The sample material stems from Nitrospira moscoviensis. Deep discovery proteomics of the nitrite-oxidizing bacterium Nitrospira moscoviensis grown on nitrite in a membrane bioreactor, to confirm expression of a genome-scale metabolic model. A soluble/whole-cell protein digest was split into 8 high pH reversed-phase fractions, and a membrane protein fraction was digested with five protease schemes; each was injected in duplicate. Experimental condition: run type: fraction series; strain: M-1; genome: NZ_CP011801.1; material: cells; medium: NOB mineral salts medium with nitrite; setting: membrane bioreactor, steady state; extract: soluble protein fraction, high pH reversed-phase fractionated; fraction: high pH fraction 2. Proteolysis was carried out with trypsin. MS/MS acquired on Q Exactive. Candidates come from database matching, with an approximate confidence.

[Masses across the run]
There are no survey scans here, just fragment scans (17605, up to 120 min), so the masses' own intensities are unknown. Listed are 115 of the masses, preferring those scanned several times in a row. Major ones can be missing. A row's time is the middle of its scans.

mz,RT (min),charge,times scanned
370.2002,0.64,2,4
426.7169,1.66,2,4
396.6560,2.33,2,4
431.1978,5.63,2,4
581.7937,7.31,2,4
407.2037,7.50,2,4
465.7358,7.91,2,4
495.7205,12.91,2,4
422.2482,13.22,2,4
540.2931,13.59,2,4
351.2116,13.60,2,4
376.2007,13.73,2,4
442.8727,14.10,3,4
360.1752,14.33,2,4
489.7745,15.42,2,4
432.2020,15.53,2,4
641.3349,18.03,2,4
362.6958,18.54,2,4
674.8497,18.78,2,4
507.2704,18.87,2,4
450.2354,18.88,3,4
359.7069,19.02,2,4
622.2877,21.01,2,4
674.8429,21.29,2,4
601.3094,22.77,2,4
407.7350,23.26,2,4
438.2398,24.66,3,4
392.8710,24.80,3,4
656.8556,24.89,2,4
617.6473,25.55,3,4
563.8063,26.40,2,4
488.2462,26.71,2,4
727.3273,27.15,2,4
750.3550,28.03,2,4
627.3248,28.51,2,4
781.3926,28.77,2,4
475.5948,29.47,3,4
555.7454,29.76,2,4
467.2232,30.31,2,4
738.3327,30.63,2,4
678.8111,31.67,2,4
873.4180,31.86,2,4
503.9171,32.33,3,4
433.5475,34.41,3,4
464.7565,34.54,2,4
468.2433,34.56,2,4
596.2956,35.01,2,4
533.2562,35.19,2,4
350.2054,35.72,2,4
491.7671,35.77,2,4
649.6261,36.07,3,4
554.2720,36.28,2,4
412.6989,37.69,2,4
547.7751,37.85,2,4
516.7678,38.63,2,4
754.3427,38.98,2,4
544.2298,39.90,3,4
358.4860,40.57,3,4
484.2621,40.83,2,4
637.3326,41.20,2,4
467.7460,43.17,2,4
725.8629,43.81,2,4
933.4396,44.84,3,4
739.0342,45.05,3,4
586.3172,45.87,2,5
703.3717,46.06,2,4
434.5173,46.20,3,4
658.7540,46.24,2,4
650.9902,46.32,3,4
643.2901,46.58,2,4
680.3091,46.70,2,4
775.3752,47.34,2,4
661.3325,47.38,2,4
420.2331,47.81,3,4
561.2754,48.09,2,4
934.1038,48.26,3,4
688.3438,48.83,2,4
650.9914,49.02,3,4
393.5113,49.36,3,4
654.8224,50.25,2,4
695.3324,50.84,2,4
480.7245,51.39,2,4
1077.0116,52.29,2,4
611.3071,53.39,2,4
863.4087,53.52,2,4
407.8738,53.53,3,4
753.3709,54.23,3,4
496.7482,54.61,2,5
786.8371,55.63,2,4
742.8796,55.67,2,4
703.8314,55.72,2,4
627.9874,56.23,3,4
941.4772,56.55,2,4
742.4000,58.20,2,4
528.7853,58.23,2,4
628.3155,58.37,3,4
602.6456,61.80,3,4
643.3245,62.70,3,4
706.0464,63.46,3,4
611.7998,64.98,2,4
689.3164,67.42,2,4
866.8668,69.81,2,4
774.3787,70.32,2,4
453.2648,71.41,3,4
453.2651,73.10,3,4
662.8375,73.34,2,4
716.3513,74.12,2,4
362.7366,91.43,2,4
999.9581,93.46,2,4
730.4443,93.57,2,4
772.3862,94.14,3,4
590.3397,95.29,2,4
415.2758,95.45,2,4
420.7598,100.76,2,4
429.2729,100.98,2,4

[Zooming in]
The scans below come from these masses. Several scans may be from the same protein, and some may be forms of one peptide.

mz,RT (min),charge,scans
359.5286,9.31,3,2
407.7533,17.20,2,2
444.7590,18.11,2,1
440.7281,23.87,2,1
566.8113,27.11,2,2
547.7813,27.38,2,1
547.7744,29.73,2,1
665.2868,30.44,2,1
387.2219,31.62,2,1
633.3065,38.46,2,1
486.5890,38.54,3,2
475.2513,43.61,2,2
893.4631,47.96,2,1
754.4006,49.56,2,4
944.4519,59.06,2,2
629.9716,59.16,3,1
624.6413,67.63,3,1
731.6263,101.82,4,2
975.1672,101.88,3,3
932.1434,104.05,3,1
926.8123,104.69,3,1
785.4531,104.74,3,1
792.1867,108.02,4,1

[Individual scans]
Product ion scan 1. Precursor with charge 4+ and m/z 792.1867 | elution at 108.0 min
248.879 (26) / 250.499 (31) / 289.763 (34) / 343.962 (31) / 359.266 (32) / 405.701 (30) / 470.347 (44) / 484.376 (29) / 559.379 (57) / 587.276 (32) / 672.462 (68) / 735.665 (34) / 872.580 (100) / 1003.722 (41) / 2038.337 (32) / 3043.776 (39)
Rank 1: VVSGWPEILSAAAQQLSAEEQVSLLTVLVK
P(correct): 60%
From: Transcriptional regulator, MarR family (NITMOv2_3818, A0A0K2GGW6), if the peptide is right
Explained peaks: y3+ = 359.266, y5+ = 559.379, y6+ = 672.462, y8+ = 872.580

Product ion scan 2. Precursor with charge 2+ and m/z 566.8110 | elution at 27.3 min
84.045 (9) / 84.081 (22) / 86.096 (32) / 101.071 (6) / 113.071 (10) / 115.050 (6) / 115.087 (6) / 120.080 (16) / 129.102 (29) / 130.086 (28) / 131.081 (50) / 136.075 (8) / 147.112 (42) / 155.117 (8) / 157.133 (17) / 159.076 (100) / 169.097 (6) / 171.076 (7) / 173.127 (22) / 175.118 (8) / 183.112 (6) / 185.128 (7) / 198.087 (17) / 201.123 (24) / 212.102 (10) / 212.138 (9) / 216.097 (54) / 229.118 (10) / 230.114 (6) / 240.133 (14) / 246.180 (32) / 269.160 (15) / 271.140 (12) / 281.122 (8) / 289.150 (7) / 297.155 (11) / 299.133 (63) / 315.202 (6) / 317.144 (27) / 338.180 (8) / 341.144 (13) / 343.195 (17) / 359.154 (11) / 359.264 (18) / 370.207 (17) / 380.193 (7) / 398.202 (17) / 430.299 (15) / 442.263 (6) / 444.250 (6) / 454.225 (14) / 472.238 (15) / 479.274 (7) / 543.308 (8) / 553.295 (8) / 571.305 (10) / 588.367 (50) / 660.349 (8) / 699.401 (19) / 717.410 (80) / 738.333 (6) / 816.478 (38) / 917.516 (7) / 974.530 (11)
Rank 1: TGGTVEGTALVK
P(correct): 99%
From: Cytochrome c-552/4 domain-containing protein (NITMOv2_3615, A0A0K2GHB7)
Explained peaks: imm. E-H2O = 84.045, imm. K-NH3 = 84.081, imm. L/I = 86.096, internal GG = 115.050, y1-H2O+ = 129.102, y1-NH3+ = 130.086, a2+ = 131.081, y1+ = 147.112, internal AL-CO = 157.133, b2+ = 159.076, internal TV-CO = 173.127, internal TV-H2O = 183.112, internal AL = 185.128, b3-H2O+ = 198.087, internal TV = 201.123, internal GTA-H2O = 212.102, b3+ = 216.097, internal VE = 229.118, internal GTA = 230.114, y2+ = 246.180, a4+ = 289.150, b4-H2O+ = 299.133, b4+ = 317.144, internal GTAL = 343.195, internal EGTA = 359.154, y3+ = 359.264, b5-H2O+ = 398.202, y4+ = 430.299, y6+ = 588.367, y7-H2O+ = 699.401, y7+ = 717.410, y8+ = 816.478, y9+ = 917.516

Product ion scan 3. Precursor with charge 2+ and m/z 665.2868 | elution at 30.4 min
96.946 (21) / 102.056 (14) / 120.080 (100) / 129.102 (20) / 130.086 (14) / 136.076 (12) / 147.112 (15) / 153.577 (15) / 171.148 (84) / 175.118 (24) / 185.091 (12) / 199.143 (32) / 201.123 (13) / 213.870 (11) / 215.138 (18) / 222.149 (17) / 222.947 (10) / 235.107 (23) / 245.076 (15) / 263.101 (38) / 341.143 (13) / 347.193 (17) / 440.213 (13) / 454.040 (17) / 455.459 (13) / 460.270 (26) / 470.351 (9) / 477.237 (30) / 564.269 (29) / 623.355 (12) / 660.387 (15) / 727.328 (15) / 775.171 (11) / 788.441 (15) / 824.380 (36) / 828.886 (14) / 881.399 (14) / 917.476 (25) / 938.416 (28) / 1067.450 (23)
Rank 1: FDEGGPYSSSGAR
P(correct): 99%
From: Uncharacterized protein (NITMOv2_0519, A0A0K2G7Q4)
Explained peaks: imm. E = 102.056, imm. F = 120.080, imm. Y = 136.076, y1+ = 175.118, a2+ = 235.107, b2+ = 263.101, internal EGGP = 341.143, y5+ = 477.237, y6+ = 564.269, y7+ = 727.328, y8+ = 824.380, y9+ = 881.399, y10+ = 938.416, y11+ = 1067.450

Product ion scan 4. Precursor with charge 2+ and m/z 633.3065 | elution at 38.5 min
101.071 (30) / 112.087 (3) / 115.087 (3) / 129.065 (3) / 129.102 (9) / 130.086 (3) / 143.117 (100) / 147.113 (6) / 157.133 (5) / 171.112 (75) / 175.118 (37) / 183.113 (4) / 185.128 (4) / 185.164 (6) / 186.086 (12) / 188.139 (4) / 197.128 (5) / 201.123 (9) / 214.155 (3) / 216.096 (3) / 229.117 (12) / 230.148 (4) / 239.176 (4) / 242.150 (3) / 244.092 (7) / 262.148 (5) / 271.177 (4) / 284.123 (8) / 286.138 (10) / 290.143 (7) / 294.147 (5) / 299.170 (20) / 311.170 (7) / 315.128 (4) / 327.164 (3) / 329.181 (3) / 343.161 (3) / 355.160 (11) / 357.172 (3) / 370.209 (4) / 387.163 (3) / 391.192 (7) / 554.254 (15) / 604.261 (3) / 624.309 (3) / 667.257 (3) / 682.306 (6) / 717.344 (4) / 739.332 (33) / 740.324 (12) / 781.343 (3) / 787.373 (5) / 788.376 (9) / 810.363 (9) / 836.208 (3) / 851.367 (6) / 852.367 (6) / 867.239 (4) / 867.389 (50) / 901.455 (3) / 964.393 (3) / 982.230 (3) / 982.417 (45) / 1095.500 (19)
Rank 1: AVLDGAGQYTDR
P(correct): 99%
From: histidine kinase (NITMOv2_2702, A0A0K2GDT8)
Explained peaks: imm. Q = 101.071, imm. R-NH3 = 112.087, internal GA = 129.065, a2+ = 143.117, b2+ = 171.112, y1+ = 175.118, internal GQ = 186.086, internal LD-CO = 201.123, internal LD = 229.117, internal DGA = 244.092, internal LDG = 286.138, y2+ = 290.143, internal LDGA = 357.172, y3+ = 391.192, y4+ = 554.254, y5+ = 682.306, y6+ = 739.332, y7+ = 810.363, y8+ = 867.389, y9+ = 982.417, y10+ = 1095.500

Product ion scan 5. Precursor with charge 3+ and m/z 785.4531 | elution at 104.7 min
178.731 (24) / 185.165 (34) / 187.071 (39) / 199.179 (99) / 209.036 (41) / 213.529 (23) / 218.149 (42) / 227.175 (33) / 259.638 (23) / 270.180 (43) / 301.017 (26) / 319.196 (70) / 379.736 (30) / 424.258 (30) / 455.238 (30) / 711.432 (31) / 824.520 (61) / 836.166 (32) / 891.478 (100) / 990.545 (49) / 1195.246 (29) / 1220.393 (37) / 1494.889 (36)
Rank 1: IISGLALGVLVGEAAVDSGSLITAK
P(correct): 90%
From: Uncharacterized protein (smf, A0A0K2G8W8)
Explained peaks: internal GE = 187.071, a2+ = 199.179, y2+ = 218.149, b2+ = 227.175, internal LGV = 270.180, y3+ = 319.196, b9+ = 824.520, y9+ = 891.478, y10+ = 990.545

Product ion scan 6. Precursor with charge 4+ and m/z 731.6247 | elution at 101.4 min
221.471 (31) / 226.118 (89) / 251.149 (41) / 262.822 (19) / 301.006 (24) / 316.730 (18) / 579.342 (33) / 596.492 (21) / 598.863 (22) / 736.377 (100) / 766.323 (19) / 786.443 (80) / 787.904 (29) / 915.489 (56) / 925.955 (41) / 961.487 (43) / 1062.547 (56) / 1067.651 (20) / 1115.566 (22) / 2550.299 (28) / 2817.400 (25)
Rank 1: HLLGWEPQIFEGLGFHFEPSSIAGVR
P(correct): 60%
From: Uncharacterized protein (NITMOv2_0519, A0A0K2G7Q4), if the peptide is right
Explained peaks: internal PQ = 226.118, b2+ = 251.149, b6+ = 736.377, y8+ = 786.443, y9+ = 915.489, b8+ = 961.487, y10+ = 1062.547

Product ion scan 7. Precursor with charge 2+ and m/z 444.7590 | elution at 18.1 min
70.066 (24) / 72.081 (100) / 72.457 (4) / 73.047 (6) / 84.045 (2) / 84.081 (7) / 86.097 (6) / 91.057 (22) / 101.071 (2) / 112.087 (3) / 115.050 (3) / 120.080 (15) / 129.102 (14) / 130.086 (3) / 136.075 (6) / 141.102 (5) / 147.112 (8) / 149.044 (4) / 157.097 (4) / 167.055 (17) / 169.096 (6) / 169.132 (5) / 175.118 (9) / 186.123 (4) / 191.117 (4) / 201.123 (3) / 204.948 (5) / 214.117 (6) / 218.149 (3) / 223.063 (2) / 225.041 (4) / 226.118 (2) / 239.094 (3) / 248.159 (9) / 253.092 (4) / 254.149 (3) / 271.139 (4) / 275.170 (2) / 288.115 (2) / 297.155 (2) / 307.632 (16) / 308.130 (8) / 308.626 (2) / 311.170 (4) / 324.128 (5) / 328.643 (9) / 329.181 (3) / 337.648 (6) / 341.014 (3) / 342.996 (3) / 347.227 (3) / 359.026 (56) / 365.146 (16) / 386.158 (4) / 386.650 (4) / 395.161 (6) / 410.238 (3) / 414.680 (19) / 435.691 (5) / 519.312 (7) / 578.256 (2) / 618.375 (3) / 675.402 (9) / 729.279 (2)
Rank 1: GGVGVATVTK
P(correct): 99%
From: Cobalt-precorrin-5B C(1)-methyltransferase (cbiD, A0A0K2GAP4)
Explained peaks: imm. V = 72.081, imm. K-NH3 = 84.081, b2+ = 115.050, y1-H2O+ = 129.102, y1-NH3+ = 130.086, y1+ = 147.112, a3+ = 186.123, b3+ = 214.117, y2+ = 248.159, b4+ = 271.139, internal GVAT = 329.181, y3+ = 347.227, y5+ = 519.312, y6+ = 618.375, y7+ = 675.402

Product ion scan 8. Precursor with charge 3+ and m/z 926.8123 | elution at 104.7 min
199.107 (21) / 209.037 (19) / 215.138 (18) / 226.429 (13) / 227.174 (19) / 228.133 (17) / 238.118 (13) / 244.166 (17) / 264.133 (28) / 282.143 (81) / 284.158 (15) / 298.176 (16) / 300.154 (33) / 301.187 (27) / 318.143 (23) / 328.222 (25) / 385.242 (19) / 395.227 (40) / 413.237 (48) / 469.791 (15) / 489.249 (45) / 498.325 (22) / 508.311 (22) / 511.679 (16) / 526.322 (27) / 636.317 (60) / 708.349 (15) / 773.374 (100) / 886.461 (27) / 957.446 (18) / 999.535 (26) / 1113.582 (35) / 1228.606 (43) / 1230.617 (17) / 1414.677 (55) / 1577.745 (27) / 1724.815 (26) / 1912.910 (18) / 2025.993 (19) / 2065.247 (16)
Rank 1: AGVPTTLLLTSFYWDNLIHFGMGPK
P(correct): 99%
From: NmrA-like family domain-containing protein 1 (NMRAL, A0A0K2GHQ7)
Explained peaks: internal PT = 199.107, internal TL = 215.138, internal LL = 227.174, b3+ = 228.133, y2+ = 244.166, internal PTT-H2O = 282.143, y3-NH3+ = 284.158, internal VPT = 298.176, internal PTT = 300.154, y3+ = 301.187, internal TLL = 328.222, internal PTTL = 413.237, y5+ = 489.249, internal PTTLL = 526.322, y6+ = 636.317, y7+ = 773.374, y8+ = 886.461, y9+ = 999.535, y10+ = 1113.582, y11+ = 1228.606, b22-H2O++ = 1230.617, y12+ = 1414.677, y13+ = 1577.745, y14+ = 1724.815, y16+ = 1912.910, y17+ = 2025.993

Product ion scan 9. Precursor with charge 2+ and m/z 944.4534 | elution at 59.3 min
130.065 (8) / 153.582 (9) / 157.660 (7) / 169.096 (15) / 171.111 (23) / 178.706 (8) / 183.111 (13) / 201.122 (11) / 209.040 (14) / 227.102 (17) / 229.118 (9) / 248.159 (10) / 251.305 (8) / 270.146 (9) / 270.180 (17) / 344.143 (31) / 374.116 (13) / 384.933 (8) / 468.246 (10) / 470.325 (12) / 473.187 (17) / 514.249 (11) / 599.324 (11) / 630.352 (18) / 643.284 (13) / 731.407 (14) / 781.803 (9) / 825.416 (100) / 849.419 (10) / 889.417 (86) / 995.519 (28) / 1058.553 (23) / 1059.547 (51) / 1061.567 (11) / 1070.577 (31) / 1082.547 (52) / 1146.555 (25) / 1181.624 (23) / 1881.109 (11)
Rank 1: AVVEDEVSGLPEAAQM[Oxidation]AR
P(correct): 90%
From: Peptidase U62 (pmbA, A0A0K2GA68)
Explained peaks: b2+ = 171.111, b3+ = 270.180, internal VED = 344.143, internal EDE = 374.116, internal VEDE = 473.187, b5+ = 514.249, y6-CH4SO+ = 599.324, b6+ = 643.284, y8-CH4SO+ = 825.416, y8+ = 889.417, y10-CH4SO+ = 995.519, y11-CH4SO+ = 1082.547, y11+ = 1146.555, y12-CH4SO+ = 1181.624

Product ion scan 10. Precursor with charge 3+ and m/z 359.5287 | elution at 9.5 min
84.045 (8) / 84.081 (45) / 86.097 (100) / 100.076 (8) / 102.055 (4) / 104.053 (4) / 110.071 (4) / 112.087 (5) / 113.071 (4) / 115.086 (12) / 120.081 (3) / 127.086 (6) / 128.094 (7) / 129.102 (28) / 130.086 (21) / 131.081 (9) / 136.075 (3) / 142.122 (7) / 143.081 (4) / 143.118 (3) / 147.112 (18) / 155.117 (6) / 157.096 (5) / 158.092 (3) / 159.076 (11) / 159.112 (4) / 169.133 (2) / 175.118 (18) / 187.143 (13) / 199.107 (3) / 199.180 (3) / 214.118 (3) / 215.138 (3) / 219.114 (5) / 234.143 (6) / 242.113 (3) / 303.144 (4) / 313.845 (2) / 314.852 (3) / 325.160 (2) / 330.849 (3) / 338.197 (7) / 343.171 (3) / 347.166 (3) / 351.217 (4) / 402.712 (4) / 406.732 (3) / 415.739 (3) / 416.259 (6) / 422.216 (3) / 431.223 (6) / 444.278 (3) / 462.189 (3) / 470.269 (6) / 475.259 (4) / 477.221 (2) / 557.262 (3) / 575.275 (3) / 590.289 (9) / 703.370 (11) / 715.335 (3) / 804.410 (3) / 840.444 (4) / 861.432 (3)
Rank 1: ITGTIDRGDK at M+1
P(correct): 90%
Could also be: M[Oxidation]VETRPLSK, 10%
From: DNA polymerase III subunit alpha (dnaE, A0A0K2GC83)
Explained peaks for the first candidate: imm. K-NH3 = 84.081, imm. L/I = 86.097, imm. R-NH3 = 112.087, y1-H2O+ = 129.102, y1-NH3+ = 130.086, y1+ = 147.112, a2+ = 187.143, b2+ = 215.138, y7++ = 402.712, y8-H2O++ = 422.216, y8++ = 431.223, y4+ = 475.259, y5+ = 590.289, y6+ = 703.370, y7+ = 804.410, y8+ = 861.432

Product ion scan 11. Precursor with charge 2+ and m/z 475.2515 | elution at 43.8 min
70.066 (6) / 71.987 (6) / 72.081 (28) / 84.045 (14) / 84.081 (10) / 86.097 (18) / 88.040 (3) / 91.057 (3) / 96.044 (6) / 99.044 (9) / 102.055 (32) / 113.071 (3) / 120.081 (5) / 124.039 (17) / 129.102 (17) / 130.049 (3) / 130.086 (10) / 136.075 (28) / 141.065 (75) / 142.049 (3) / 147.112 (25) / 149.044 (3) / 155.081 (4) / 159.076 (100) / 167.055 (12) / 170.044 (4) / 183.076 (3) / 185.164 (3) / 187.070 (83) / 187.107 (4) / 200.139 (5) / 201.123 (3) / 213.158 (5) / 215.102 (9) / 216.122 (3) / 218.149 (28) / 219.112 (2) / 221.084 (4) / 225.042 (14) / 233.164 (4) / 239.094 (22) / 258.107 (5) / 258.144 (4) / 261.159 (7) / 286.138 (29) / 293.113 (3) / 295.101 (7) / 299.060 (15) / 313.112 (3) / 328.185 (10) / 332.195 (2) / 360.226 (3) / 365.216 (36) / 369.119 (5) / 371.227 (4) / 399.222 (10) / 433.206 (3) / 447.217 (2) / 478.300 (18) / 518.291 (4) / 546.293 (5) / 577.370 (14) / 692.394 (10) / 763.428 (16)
Rank 1: GEADVLFAK
P(correct): 99%
From: NmrA-like family domain-containing protein 1 (NMRAL, A0A0K2GHQ7)
Explained peaks: imm. V = 72.081, imm. E-H2O = 84.045, imm. K-NH3 = 84.081, imm. L/I = 86.097, imm. D = 88.040, imm. E = 102.055, imm. F = 120.081, y1-H2O+ = 129.102, y1-NH3+ = 130.086, y1+ = 147.112, a2+ = 159.076, internal VL-CO = 185.164, b2+ = 187.070, internal DV-CO = 187.107, y2-H2O+ = 200.139, y2-NH3+ = 201.123, internal VL = 213.158, internal DV = 215.102, y2+ = 218.149, internal FA = 219.112, internal LF-CO = 233.164, b3+ = 258.107, internal LF = 261.159, internal ADV = 286.138, internal DVL = 328.185, internal LFA = 332.195, internal VLF = 360.226, y3+ = 365.216, internal ADVL = 399.222, y4+ = 478.300, y5+ = 577.370, y6+ = 692.394, y7+ = 763.428

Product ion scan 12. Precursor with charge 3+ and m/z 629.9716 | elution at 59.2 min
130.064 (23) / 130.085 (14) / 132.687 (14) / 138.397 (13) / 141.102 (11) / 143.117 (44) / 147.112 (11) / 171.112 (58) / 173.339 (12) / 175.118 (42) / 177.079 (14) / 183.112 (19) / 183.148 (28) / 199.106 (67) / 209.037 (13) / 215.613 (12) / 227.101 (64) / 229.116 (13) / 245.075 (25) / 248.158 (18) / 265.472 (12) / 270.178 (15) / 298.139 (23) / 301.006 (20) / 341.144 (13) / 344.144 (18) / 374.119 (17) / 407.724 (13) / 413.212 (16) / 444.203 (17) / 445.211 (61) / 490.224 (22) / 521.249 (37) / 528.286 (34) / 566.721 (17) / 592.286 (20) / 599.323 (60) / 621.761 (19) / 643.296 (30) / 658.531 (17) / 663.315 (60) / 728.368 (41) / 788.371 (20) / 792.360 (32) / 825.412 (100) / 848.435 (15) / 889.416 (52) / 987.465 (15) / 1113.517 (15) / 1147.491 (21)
Same neutral mass as scan 9, in a different charge state and at about the same time. Recurring here: that scan's b2+, b3+, b6+ and y8+.
Rank 1: AVVEDEVSGLPEAAQM[Oxidation]AR
P(correct): 99%
From: Peptidase U62 (pmbA, A0A0K2GA68)
Explained peaks: a2+ = 143.117, b2+ = 171.112, y1+ = 175.118, b3+ = 270.178, internal PEA = 298.139, internal VED = 344.144, internal EDE = 374.119, y8-CH4SO++ = 413.212, y8++ = 445.211, y4+ = 521.249, y5-CH4SO+ = 528.286, y5+ = 592.286, y6-CH4SO+ = 599.323, b6+ = 643.296, y6+ = 663.315, y7-CH4SO+ = 728.368, y7+ = 792.360, y8-CH4SO+ = 825.412, y8+ = 889.416

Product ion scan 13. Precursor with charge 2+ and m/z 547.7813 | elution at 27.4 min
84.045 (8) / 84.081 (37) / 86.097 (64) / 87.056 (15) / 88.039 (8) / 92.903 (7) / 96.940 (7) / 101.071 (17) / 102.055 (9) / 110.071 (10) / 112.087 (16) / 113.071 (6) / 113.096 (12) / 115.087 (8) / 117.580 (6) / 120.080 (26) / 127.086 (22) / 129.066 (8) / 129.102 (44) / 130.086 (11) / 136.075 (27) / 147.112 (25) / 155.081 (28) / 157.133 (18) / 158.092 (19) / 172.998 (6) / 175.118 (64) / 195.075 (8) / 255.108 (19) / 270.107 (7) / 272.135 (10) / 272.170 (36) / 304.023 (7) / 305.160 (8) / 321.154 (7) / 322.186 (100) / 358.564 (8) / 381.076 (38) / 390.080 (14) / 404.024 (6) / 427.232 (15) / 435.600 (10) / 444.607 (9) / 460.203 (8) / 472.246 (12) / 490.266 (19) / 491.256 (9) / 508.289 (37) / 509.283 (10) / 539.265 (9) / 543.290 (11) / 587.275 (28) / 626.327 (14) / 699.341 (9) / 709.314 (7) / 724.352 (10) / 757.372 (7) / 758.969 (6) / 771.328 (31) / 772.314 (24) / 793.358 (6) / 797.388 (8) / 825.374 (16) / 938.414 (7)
Rank 1: DRVTDIGYR
P(correct): 99%
From: Lipoprotein (NITMOv2_3000, A0A0K2GEN5)
Explained peaks: imm. L/I = 86.097, a1+ = 88.039, imm. R-NH3 = 112.087, imm. Y = 136.075, y1-NH3+ = 158.092, y1+ = 175.118, b2-NH3+ = 255.108, b2+ = 272.135, y2-NH3+ = 321.154, b4+ = 472.246, y8++ = 490.266, y4-NH3+ = 491.256, y4+ = 508.289, parent-NH3++ = 539.265, b5+ = 587.275, y6+ = 724.352, b7+ = 757.372

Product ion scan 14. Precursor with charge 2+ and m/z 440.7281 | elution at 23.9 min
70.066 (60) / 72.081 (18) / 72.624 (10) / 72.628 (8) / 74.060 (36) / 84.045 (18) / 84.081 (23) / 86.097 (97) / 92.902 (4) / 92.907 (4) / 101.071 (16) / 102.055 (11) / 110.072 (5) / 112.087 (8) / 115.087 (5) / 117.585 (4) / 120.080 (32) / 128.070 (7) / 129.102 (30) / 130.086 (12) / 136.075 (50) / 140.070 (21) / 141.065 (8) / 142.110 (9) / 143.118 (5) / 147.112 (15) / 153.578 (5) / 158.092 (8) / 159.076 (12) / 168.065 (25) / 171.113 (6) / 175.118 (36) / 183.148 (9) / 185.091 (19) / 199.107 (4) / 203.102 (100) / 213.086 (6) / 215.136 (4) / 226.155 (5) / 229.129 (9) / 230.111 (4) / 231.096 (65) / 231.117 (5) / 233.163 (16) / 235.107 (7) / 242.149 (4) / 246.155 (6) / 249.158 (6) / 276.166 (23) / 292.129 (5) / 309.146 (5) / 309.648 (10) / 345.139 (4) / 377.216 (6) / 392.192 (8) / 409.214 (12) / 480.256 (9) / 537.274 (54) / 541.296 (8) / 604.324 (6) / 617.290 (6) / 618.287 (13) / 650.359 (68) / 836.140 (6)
Rank 1: TELGAYAR
P(correct): 99%
From: histidine kinase (NITMOv2_2702, A0A0K2GDT8)
Explained peaks: a1+ = 74.060, imm. E-H2O = 84.045, imm. L/I = 86.097, imm. E = 102.055, imm. R-NH3 = 112.087, imm. Y = 136.075, internal LG-CO = 143.118, y1-NH3+ = 158.092, internal LG = 171.113, y1+ = 175.118, a2+ = 203.102, b2-H2O+ = 213.086, y2-NH3+ = 229.129, b2+ = 231.096, internal AY = 235.107, internal LGA = 242.149, y2+ = 246.155, internal GAY = 292.129, y3-NH3+ = 392.192, y3+ = 409.214, y4+ = 480.256, y5+ = 537.274, b6-H2O+ = 617.290, y6+ = 650.359

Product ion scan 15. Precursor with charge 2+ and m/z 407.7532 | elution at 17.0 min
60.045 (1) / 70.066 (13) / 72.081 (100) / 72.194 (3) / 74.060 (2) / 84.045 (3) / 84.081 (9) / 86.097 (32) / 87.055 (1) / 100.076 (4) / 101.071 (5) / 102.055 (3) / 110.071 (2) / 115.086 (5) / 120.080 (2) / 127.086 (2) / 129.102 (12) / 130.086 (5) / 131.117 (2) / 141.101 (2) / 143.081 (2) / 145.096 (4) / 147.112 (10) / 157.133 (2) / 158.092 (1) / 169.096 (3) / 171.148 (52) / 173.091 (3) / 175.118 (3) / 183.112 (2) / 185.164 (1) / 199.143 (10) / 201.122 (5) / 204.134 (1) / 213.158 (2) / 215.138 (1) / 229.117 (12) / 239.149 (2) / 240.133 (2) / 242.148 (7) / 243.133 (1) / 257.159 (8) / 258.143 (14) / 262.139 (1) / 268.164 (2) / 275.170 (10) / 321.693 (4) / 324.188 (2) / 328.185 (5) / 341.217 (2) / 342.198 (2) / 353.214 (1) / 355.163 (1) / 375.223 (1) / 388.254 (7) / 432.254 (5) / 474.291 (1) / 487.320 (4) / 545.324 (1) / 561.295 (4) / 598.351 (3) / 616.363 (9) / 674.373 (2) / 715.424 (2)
Rank 1: VVEVIQK
P(correct): 99%
From: Small ribosomal subunit protein uS17 (rpsQ, A0A0K2G9L5)
Explained peaks: imm. V = 72.081, imm. E-H2O = 84.045, imm. K-NH3 = 84.081, imm. L/I = 86.097, imm. Q = 101.071, imm. E = 102.055, y1-H2O+ = 129.102, y1-NH3+ = 130.086, y1+ = 147.112, a2+ = 171.148, internal VI-CO = 185.164, b2+ = 199.143, internal VE-CO = 201.122, internal VI = 213.158, internal VE = 229.117, internal IQ = 242.148, y2-H2O+ = 257.159, y2-NH3+ = 258.143, y2+ = 275.170, internal EVI-H2O = 324.188, b3+ = 328.185, internal VIQ = 341.217, internal EVI = 342.198, y3+ = 388.254, y4+ = 487.320, y5-H2O+ = 598.351, y5+ = 616.363, y6+ = 715.424

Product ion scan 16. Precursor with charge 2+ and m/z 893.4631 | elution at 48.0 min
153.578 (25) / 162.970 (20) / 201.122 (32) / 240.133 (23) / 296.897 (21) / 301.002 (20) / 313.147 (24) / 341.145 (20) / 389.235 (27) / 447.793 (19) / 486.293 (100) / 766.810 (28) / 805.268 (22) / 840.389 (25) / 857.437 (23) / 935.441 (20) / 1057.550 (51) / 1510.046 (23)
Rank 1: VTGTAGEITVNEQPLEK
P(correct): 90%
From: Small ribosomal subunit protein uS9 (rpsI, A0A0K2GB35)
Explained peaks: b2+ = 201.122, b3-H2O+ = 240.133, y3+ = 389.235, y4+ = 486.293, y7+ = 857.437, y9+ = 1057.550

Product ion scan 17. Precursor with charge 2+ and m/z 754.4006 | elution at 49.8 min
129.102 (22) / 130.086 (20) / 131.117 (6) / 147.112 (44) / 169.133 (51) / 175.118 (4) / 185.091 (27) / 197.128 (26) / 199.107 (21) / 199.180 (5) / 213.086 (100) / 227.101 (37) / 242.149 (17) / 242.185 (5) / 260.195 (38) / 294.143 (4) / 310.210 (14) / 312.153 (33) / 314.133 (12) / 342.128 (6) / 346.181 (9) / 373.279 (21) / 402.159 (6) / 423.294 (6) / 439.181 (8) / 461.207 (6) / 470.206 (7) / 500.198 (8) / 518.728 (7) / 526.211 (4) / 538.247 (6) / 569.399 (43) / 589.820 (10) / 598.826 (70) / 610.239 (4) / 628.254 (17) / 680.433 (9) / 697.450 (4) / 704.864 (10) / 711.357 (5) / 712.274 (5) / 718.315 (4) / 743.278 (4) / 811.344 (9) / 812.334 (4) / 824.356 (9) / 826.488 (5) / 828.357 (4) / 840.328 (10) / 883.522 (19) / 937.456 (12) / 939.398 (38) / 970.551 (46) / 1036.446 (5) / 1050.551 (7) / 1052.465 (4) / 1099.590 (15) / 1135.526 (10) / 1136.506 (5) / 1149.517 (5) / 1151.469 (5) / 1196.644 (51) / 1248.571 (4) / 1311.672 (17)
Rank 1: VPDPESGEQPVLIK
P(correct): 99%
From: Uncharacterized protein (NITMOv2_0519, A0A0K2G7Q4)
Explained peaks: y1-H2O+ = 129.102, y1-NH3+ = 130.086, y1+ = 147.112, a2+ = 169.133, internal PD-CO = 185.091, b2+ = 197.128, internal PE-CO = 199.107, internal PD = 213.086, internal PE = 227.101, y2-H2O+ = 242.185, y2+ = 260.195, b3-H2O+ = 294.143, internal PVL = 310.210, b3+ = 312.153, internal PES = 314.133, internal DPE = 342.128, y3+ = 373.279, internal SGEQ = 402.159, internal PVLI = 423.294, internal PDPE = 439.181, internal PESGE = 500.198, internal PDPES = 526.211, b5+ = 538.247, y5+ = 569.399, y11-H2O++ = 589.820, y11++ = 598.826, internal PESGEQ = 628.254, y6-NH3+ = 680.433, y6+ = 697.450, y13++ = 704.864, b8+ = 811.344, y8+ = 883.522, b9+ = 939.398, y9+ = 970.551, b10+ = 1036.446, y10+ = 1099.590, b11+ = 1135.526, y11+ = 1196.644, y12+ = 1311.672

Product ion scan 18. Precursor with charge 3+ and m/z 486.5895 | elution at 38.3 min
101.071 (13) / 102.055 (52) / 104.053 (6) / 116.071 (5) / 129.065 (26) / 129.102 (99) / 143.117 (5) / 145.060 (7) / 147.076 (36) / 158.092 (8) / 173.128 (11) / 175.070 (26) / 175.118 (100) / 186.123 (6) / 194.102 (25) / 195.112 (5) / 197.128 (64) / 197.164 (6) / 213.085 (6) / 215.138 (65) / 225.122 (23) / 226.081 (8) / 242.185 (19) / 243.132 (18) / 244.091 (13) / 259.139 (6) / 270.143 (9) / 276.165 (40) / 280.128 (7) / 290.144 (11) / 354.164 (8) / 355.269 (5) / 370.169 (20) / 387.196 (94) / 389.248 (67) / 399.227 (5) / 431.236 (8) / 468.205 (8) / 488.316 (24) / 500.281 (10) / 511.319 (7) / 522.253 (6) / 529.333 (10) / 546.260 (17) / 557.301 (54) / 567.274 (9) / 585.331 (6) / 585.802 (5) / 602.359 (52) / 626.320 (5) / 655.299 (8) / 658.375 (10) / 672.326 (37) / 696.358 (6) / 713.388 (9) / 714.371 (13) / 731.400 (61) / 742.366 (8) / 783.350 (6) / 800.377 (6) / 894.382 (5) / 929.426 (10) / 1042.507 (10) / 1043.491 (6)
Rank 1: SSLKIEQN[Deamidated]GLPDR
P(correct): 99%
From: Transcriptional regulator, MarR family (NITMOv2_3818, A0A0K2GGW6)
Explained peaks: imm. Q = 101.071, imm. E = 102.055, a2+ = 147.076, y1-NH3+ = 158.092, b2+ = 175.070, y1+ = 175.118, y3++ = 194.102, b3-H2O+ = 270.143, y2+ = 290.144, internal LKI = 355.269, y3-NH3+ = 370.169, y3+ = 387.196, y4+ = 500.281, b5-H2O+ = 511.319, b5+ = 529.333, y5+ = 557.301, y10++ = 585.802, y6-NH3+ = 655.299, b6+ = 658.375, y6+ = 672.326, y7+ = 800.377, y8+ = 929.426, y9+ = 1042.507

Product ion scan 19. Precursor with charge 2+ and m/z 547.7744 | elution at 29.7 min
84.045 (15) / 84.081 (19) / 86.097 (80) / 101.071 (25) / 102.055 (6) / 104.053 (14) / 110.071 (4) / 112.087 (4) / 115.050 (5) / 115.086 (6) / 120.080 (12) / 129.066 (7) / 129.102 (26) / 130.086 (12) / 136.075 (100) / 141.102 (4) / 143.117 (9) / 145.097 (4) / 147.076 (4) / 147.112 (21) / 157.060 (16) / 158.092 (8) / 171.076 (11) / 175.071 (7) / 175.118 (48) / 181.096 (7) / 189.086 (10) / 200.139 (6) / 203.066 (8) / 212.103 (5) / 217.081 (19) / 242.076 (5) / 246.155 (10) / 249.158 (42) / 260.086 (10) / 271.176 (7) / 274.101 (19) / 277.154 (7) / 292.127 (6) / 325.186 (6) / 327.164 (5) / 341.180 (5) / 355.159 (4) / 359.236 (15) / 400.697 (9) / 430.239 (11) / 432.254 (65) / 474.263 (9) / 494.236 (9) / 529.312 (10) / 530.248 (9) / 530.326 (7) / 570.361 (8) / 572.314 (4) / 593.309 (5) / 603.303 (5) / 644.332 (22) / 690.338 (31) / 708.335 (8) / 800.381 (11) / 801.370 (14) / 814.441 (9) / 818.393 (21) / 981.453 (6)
Rank 1: LYQSEDLAR
P(correct): 99%
From: histidine kinase (NITMOv2_2702, A0A0K2GDT8)
Explained peaks: imm. E-H2O = 84.045, imm. L/I = 86.097, imm. Q = 101.071, imm. E = 102.055, imm. R-NH3 = 112.087, imm. Y = 136.075, y1-NH3+ = 158.092, y1+ = 175.118, internal SE-CO = 189.086, internal SE = 217.081, y2+ = 246.155, a2+ = 249.158, b2+ = 277.154, internal YQ = 292.127, y3+ = 359.236, y7-H2O++ = 400.697, y4+ = 474.263, y5+ = 603.303, y6+ = 690.338, y7-H2O+ = 800.381, y7-NH3+ = 801.370, y7+ = 818.393, y8+ = 981.453

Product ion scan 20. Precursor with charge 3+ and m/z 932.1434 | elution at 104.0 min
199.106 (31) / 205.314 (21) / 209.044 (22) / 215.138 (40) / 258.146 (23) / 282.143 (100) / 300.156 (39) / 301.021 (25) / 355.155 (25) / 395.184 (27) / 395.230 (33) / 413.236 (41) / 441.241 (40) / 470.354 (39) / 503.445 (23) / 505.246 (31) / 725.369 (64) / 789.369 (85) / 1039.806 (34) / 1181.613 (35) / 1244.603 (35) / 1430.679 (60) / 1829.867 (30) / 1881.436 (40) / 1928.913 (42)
Compared with scan 8, the neutral mass is about 15.99 Da heavier. Shifted by that mass: that scan's y5+ to 505.246, y7+ to 789.369, y11+ to 1244.603, y12+ to 1430.679, y16+ to 1928.913.
Rank 1: AGVPTTLLLTSFYWDNLIHFGM[Oxidation]GPK
P(correct): 60%
From: NmrA-like family domain-containing protein 1 (NMRAL, A0A0K2GHQ7), if the peptide is right
Explained peaks: internal PTT-H2O = 282.143, internal PTT = 300.156, y7++ = 395.184, internal PTTL = 413.236, y5-CH4SO+ = 441.241, y5+ = 505.246, y7-CH4SO+ = 725.369, y7+ = 789.369, y11+ = 1244.603, y12+ = 1430.679, y16+ = 1928.913

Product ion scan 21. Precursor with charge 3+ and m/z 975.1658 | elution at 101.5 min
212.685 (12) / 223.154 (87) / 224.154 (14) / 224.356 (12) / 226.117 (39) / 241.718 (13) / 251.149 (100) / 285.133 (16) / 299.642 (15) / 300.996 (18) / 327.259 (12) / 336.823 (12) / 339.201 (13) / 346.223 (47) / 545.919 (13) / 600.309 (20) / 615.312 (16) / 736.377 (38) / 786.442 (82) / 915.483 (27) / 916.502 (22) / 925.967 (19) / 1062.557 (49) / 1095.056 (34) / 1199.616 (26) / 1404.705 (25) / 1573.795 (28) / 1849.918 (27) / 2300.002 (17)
Rank 1: HLLGWEPQIFEGLGFHFEPSSIAGVR
P(correct): 90%
From: Uncharacterized protein (NITMOv2_0519, A0A0K2G7Q4)
Explained peaks: a2+ = 223.154, internal PQ = 226.117, b2+ = 251.149, internal FH = 285.133, internal PQI = 339.201, b3-H2O+ = 346.223, y11++ = 600.309, internal PQIFE = 615.312, b6+ = 736.377, y8+ = 786.442, y9+ = 915.483, y10+ = 1062.557, y11+ = 1199.616, y15+ = 1573.795, y17+ = 1849.918

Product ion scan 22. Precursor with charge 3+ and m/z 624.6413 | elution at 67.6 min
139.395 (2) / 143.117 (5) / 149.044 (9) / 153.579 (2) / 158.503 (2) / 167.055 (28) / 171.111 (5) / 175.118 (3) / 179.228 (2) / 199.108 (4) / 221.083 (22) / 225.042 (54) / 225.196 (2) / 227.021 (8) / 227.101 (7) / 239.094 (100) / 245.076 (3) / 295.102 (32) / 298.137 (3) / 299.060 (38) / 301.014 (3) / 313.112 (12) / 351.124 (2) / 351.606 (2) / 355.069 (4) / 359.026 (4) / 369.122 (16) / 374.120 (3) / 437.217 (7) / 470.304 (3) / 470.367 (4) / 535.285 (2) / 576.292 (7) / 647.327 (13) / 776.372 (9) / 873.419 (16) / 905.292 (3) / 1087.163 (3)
Against scan 12, the neutral mass is about 15.99 Da lighter. The peaks in common include that scan's b2+ and y1+. Moved by the same mass, divided by the ion's charge: scan 12's y5+ to 576.292, y6+ to 647.327, y7+ to 776.372, y8+ to 873.419, y8++ to 437.217.
Rank 1: AVVEDEVSGLPEAAQMAR
P(correct): 90%
From: Peptidase U62 (pmbA, A0A0K2GA68)
Explained peaks: a2+ = 143.117, b2+ = 171.111, y1+ = 175.118, y8++ = 437.217, y5+ = 576.292, y6+ = 647.327, y7+ = 776.372, y8+ = 873.419

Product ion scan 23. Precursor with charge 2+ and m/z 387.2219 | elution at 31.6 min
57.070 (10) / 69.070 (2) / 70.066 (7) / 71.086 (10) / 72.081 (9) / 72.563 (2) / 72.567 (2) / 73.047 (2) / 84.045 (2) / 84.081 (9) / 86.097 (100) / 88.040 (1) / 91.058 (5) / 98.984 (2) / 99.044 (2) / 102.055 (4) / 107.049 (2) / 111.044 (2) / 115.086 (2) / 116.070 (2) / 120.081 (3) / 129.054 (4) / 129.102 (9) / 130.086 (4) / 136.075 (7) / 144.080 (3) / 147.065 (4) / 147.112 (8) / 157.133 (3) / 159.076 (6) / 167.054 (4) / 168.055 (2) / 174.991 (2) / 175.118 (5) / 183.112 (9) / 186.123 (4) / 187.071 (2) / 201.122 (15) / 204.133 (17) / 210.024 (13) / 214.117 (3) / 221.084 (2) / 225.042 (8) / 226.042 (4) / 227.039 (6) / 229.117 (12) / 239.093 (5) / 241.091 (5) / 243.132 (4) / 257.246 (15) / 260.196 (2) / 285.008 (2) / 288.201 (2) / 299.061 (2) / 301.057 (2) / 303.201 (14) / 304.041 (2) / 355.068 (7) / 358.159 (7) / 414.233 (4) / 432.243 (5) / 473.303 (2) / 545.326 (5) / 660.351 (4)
Rank 1: LDIEVGK
P(correct): 99%
From: Cytochrome c-552/4 domain-containing protein (NITMOv2_3615, A0A0K2GHB7)
Explained peaks: imm. V = 72.081, imm. E-H2O = 84.045, imm. K-NH3 = 84.081, imm. L/I = 86.097, imm. D = 88.040, imm. E = 102.055, y1-H2O+ = 129.102, y1-NH3+ = 130.086, y1+ = 147.112, y2-H2O+ = 186.123, a2+ = 201.122, y2+ = 204.133, b2+ = 229.117, internal IE = 243.132, y3+ = 303.201, internal DIE = 358.159, y4-H2O+ = 414.233, y4+ = 432.243, y5+ = 545.326, y6+ = 660.351

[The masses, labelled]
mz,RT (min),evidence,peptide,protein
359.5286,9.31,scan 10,ITGTIDRGDK at M+1,dnaE
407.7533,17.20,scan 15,VVEVIQK,rpsQ
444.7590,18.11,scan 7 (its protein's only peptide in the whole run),GGVGVATVTK,cbiD (rests on one peptide)
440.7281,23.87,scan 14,TELGAYAR,histidine kinase (A0A0K2GDT8)
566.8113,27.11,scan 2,TGGTVEGTALVK,Cytochrome c-552/4 domain-containing protein (A0A0K2GHB7)
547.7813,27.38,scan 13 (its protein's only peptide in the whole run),DRVTDIGYR,Lipoprotein (A0A0K2GEN5) (rests on one peptide)
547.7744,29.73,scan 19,LYQSEDLAR,histidine kinase (A0A0K2GDT8)
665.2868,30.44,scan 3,FDEGGPYSSSGAR,Uncharacterized protein (A0A0K2G7Q4)
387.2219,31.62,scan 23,LDIEVGK,Cytochrome c-552/4 domain-containing protein (A0A0K2GHB7)
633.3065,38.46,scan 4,AVLDGAGQYTDR,histidine kinase (A0A0K2GDT8)
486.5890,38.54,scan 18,SSLKIEQN[Deamidated]GLPDR,"Transcriptional regulator, MarR family (A0A0K2GGW6)"
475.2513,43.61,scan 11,GEADVLFAK,NMRAL
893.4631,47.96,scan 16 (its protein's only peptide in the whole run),VTGTAGEITVNEQPLEK,rpsI (rests on one peptide)
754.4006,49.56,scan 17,VPDPESGEQPVLIK,Uncharacterized protein (A0A0K2G7Q4)
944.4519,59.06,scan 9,AVVEDEVSGLPEAAQM[Oxidation]AR,pmbA
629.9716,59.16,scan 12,AVVEDEVSGLPEAAQM[Oxidation]AR,pmbA
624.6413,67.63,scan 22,AVVEDEVSGLPEAAQMAR,pmbA
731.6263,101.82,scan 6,HLLGWEPQIFEGLGFHFEPSSIAGVR (uncertain),"Uncharacterized protein (A0A0K2G7Q4), if the peptide is right"
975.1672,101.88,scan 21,HLLGWEPQIFEGLGFHFEPSSIAGVR,Uncharacterized protein (A0A0K2G7Q4)
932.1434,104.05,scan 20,AGVPTTLLLTSFYWDNLIHFGM[Oxidation]GPK (uncertain),"NMRAL, if the peptide is right"
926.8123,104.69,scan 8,AGVPTTLLLTSFYWDNLIHFGMGPK,NMRAL
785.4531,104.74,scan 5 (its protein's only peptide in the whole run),IISGLALGVLVGEAAVDSGSLITAK,smf (rests on one peptide)
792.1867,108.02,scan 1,VVSGWPEILSAAAQQLSAEEQVSLLTVLVK (uncertain),"Transcriptional regulator, MarR family (A0A0K2GGW6), if the peptide is right"

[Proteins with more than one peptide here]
- Scans 2 and 23: 2 peptides of Cytochrome c-552/4 domain-containing protein (NITMOv2_3615, A0A0K2GHB7). These scans cover residues 291-309 of its 441 residues.
- Scans 3, 17 and 21: 3 peptides of Uncharacterized protein (NITMOv2_0519, A0A0K2G7Q4). These scans cover residues 123-136, 271-296 and 329-341 of its 438 residues. Scan 6 may belong here too.
- Scans 4, 14 and 19: 3 peptides of histidine kinase (NITMOv2_2702, A0A0K2GDT8). These scans cover residues 212-228 and 367-378 of its 378 residues.
- Scans 8 and 11: 2 peptides of NmrA-like family domain-containing protein 1 (NMRAL, A0A0K2GHQ7). These scans cover residues 146-179 of its 316 residues. Scan 20 may belong here too.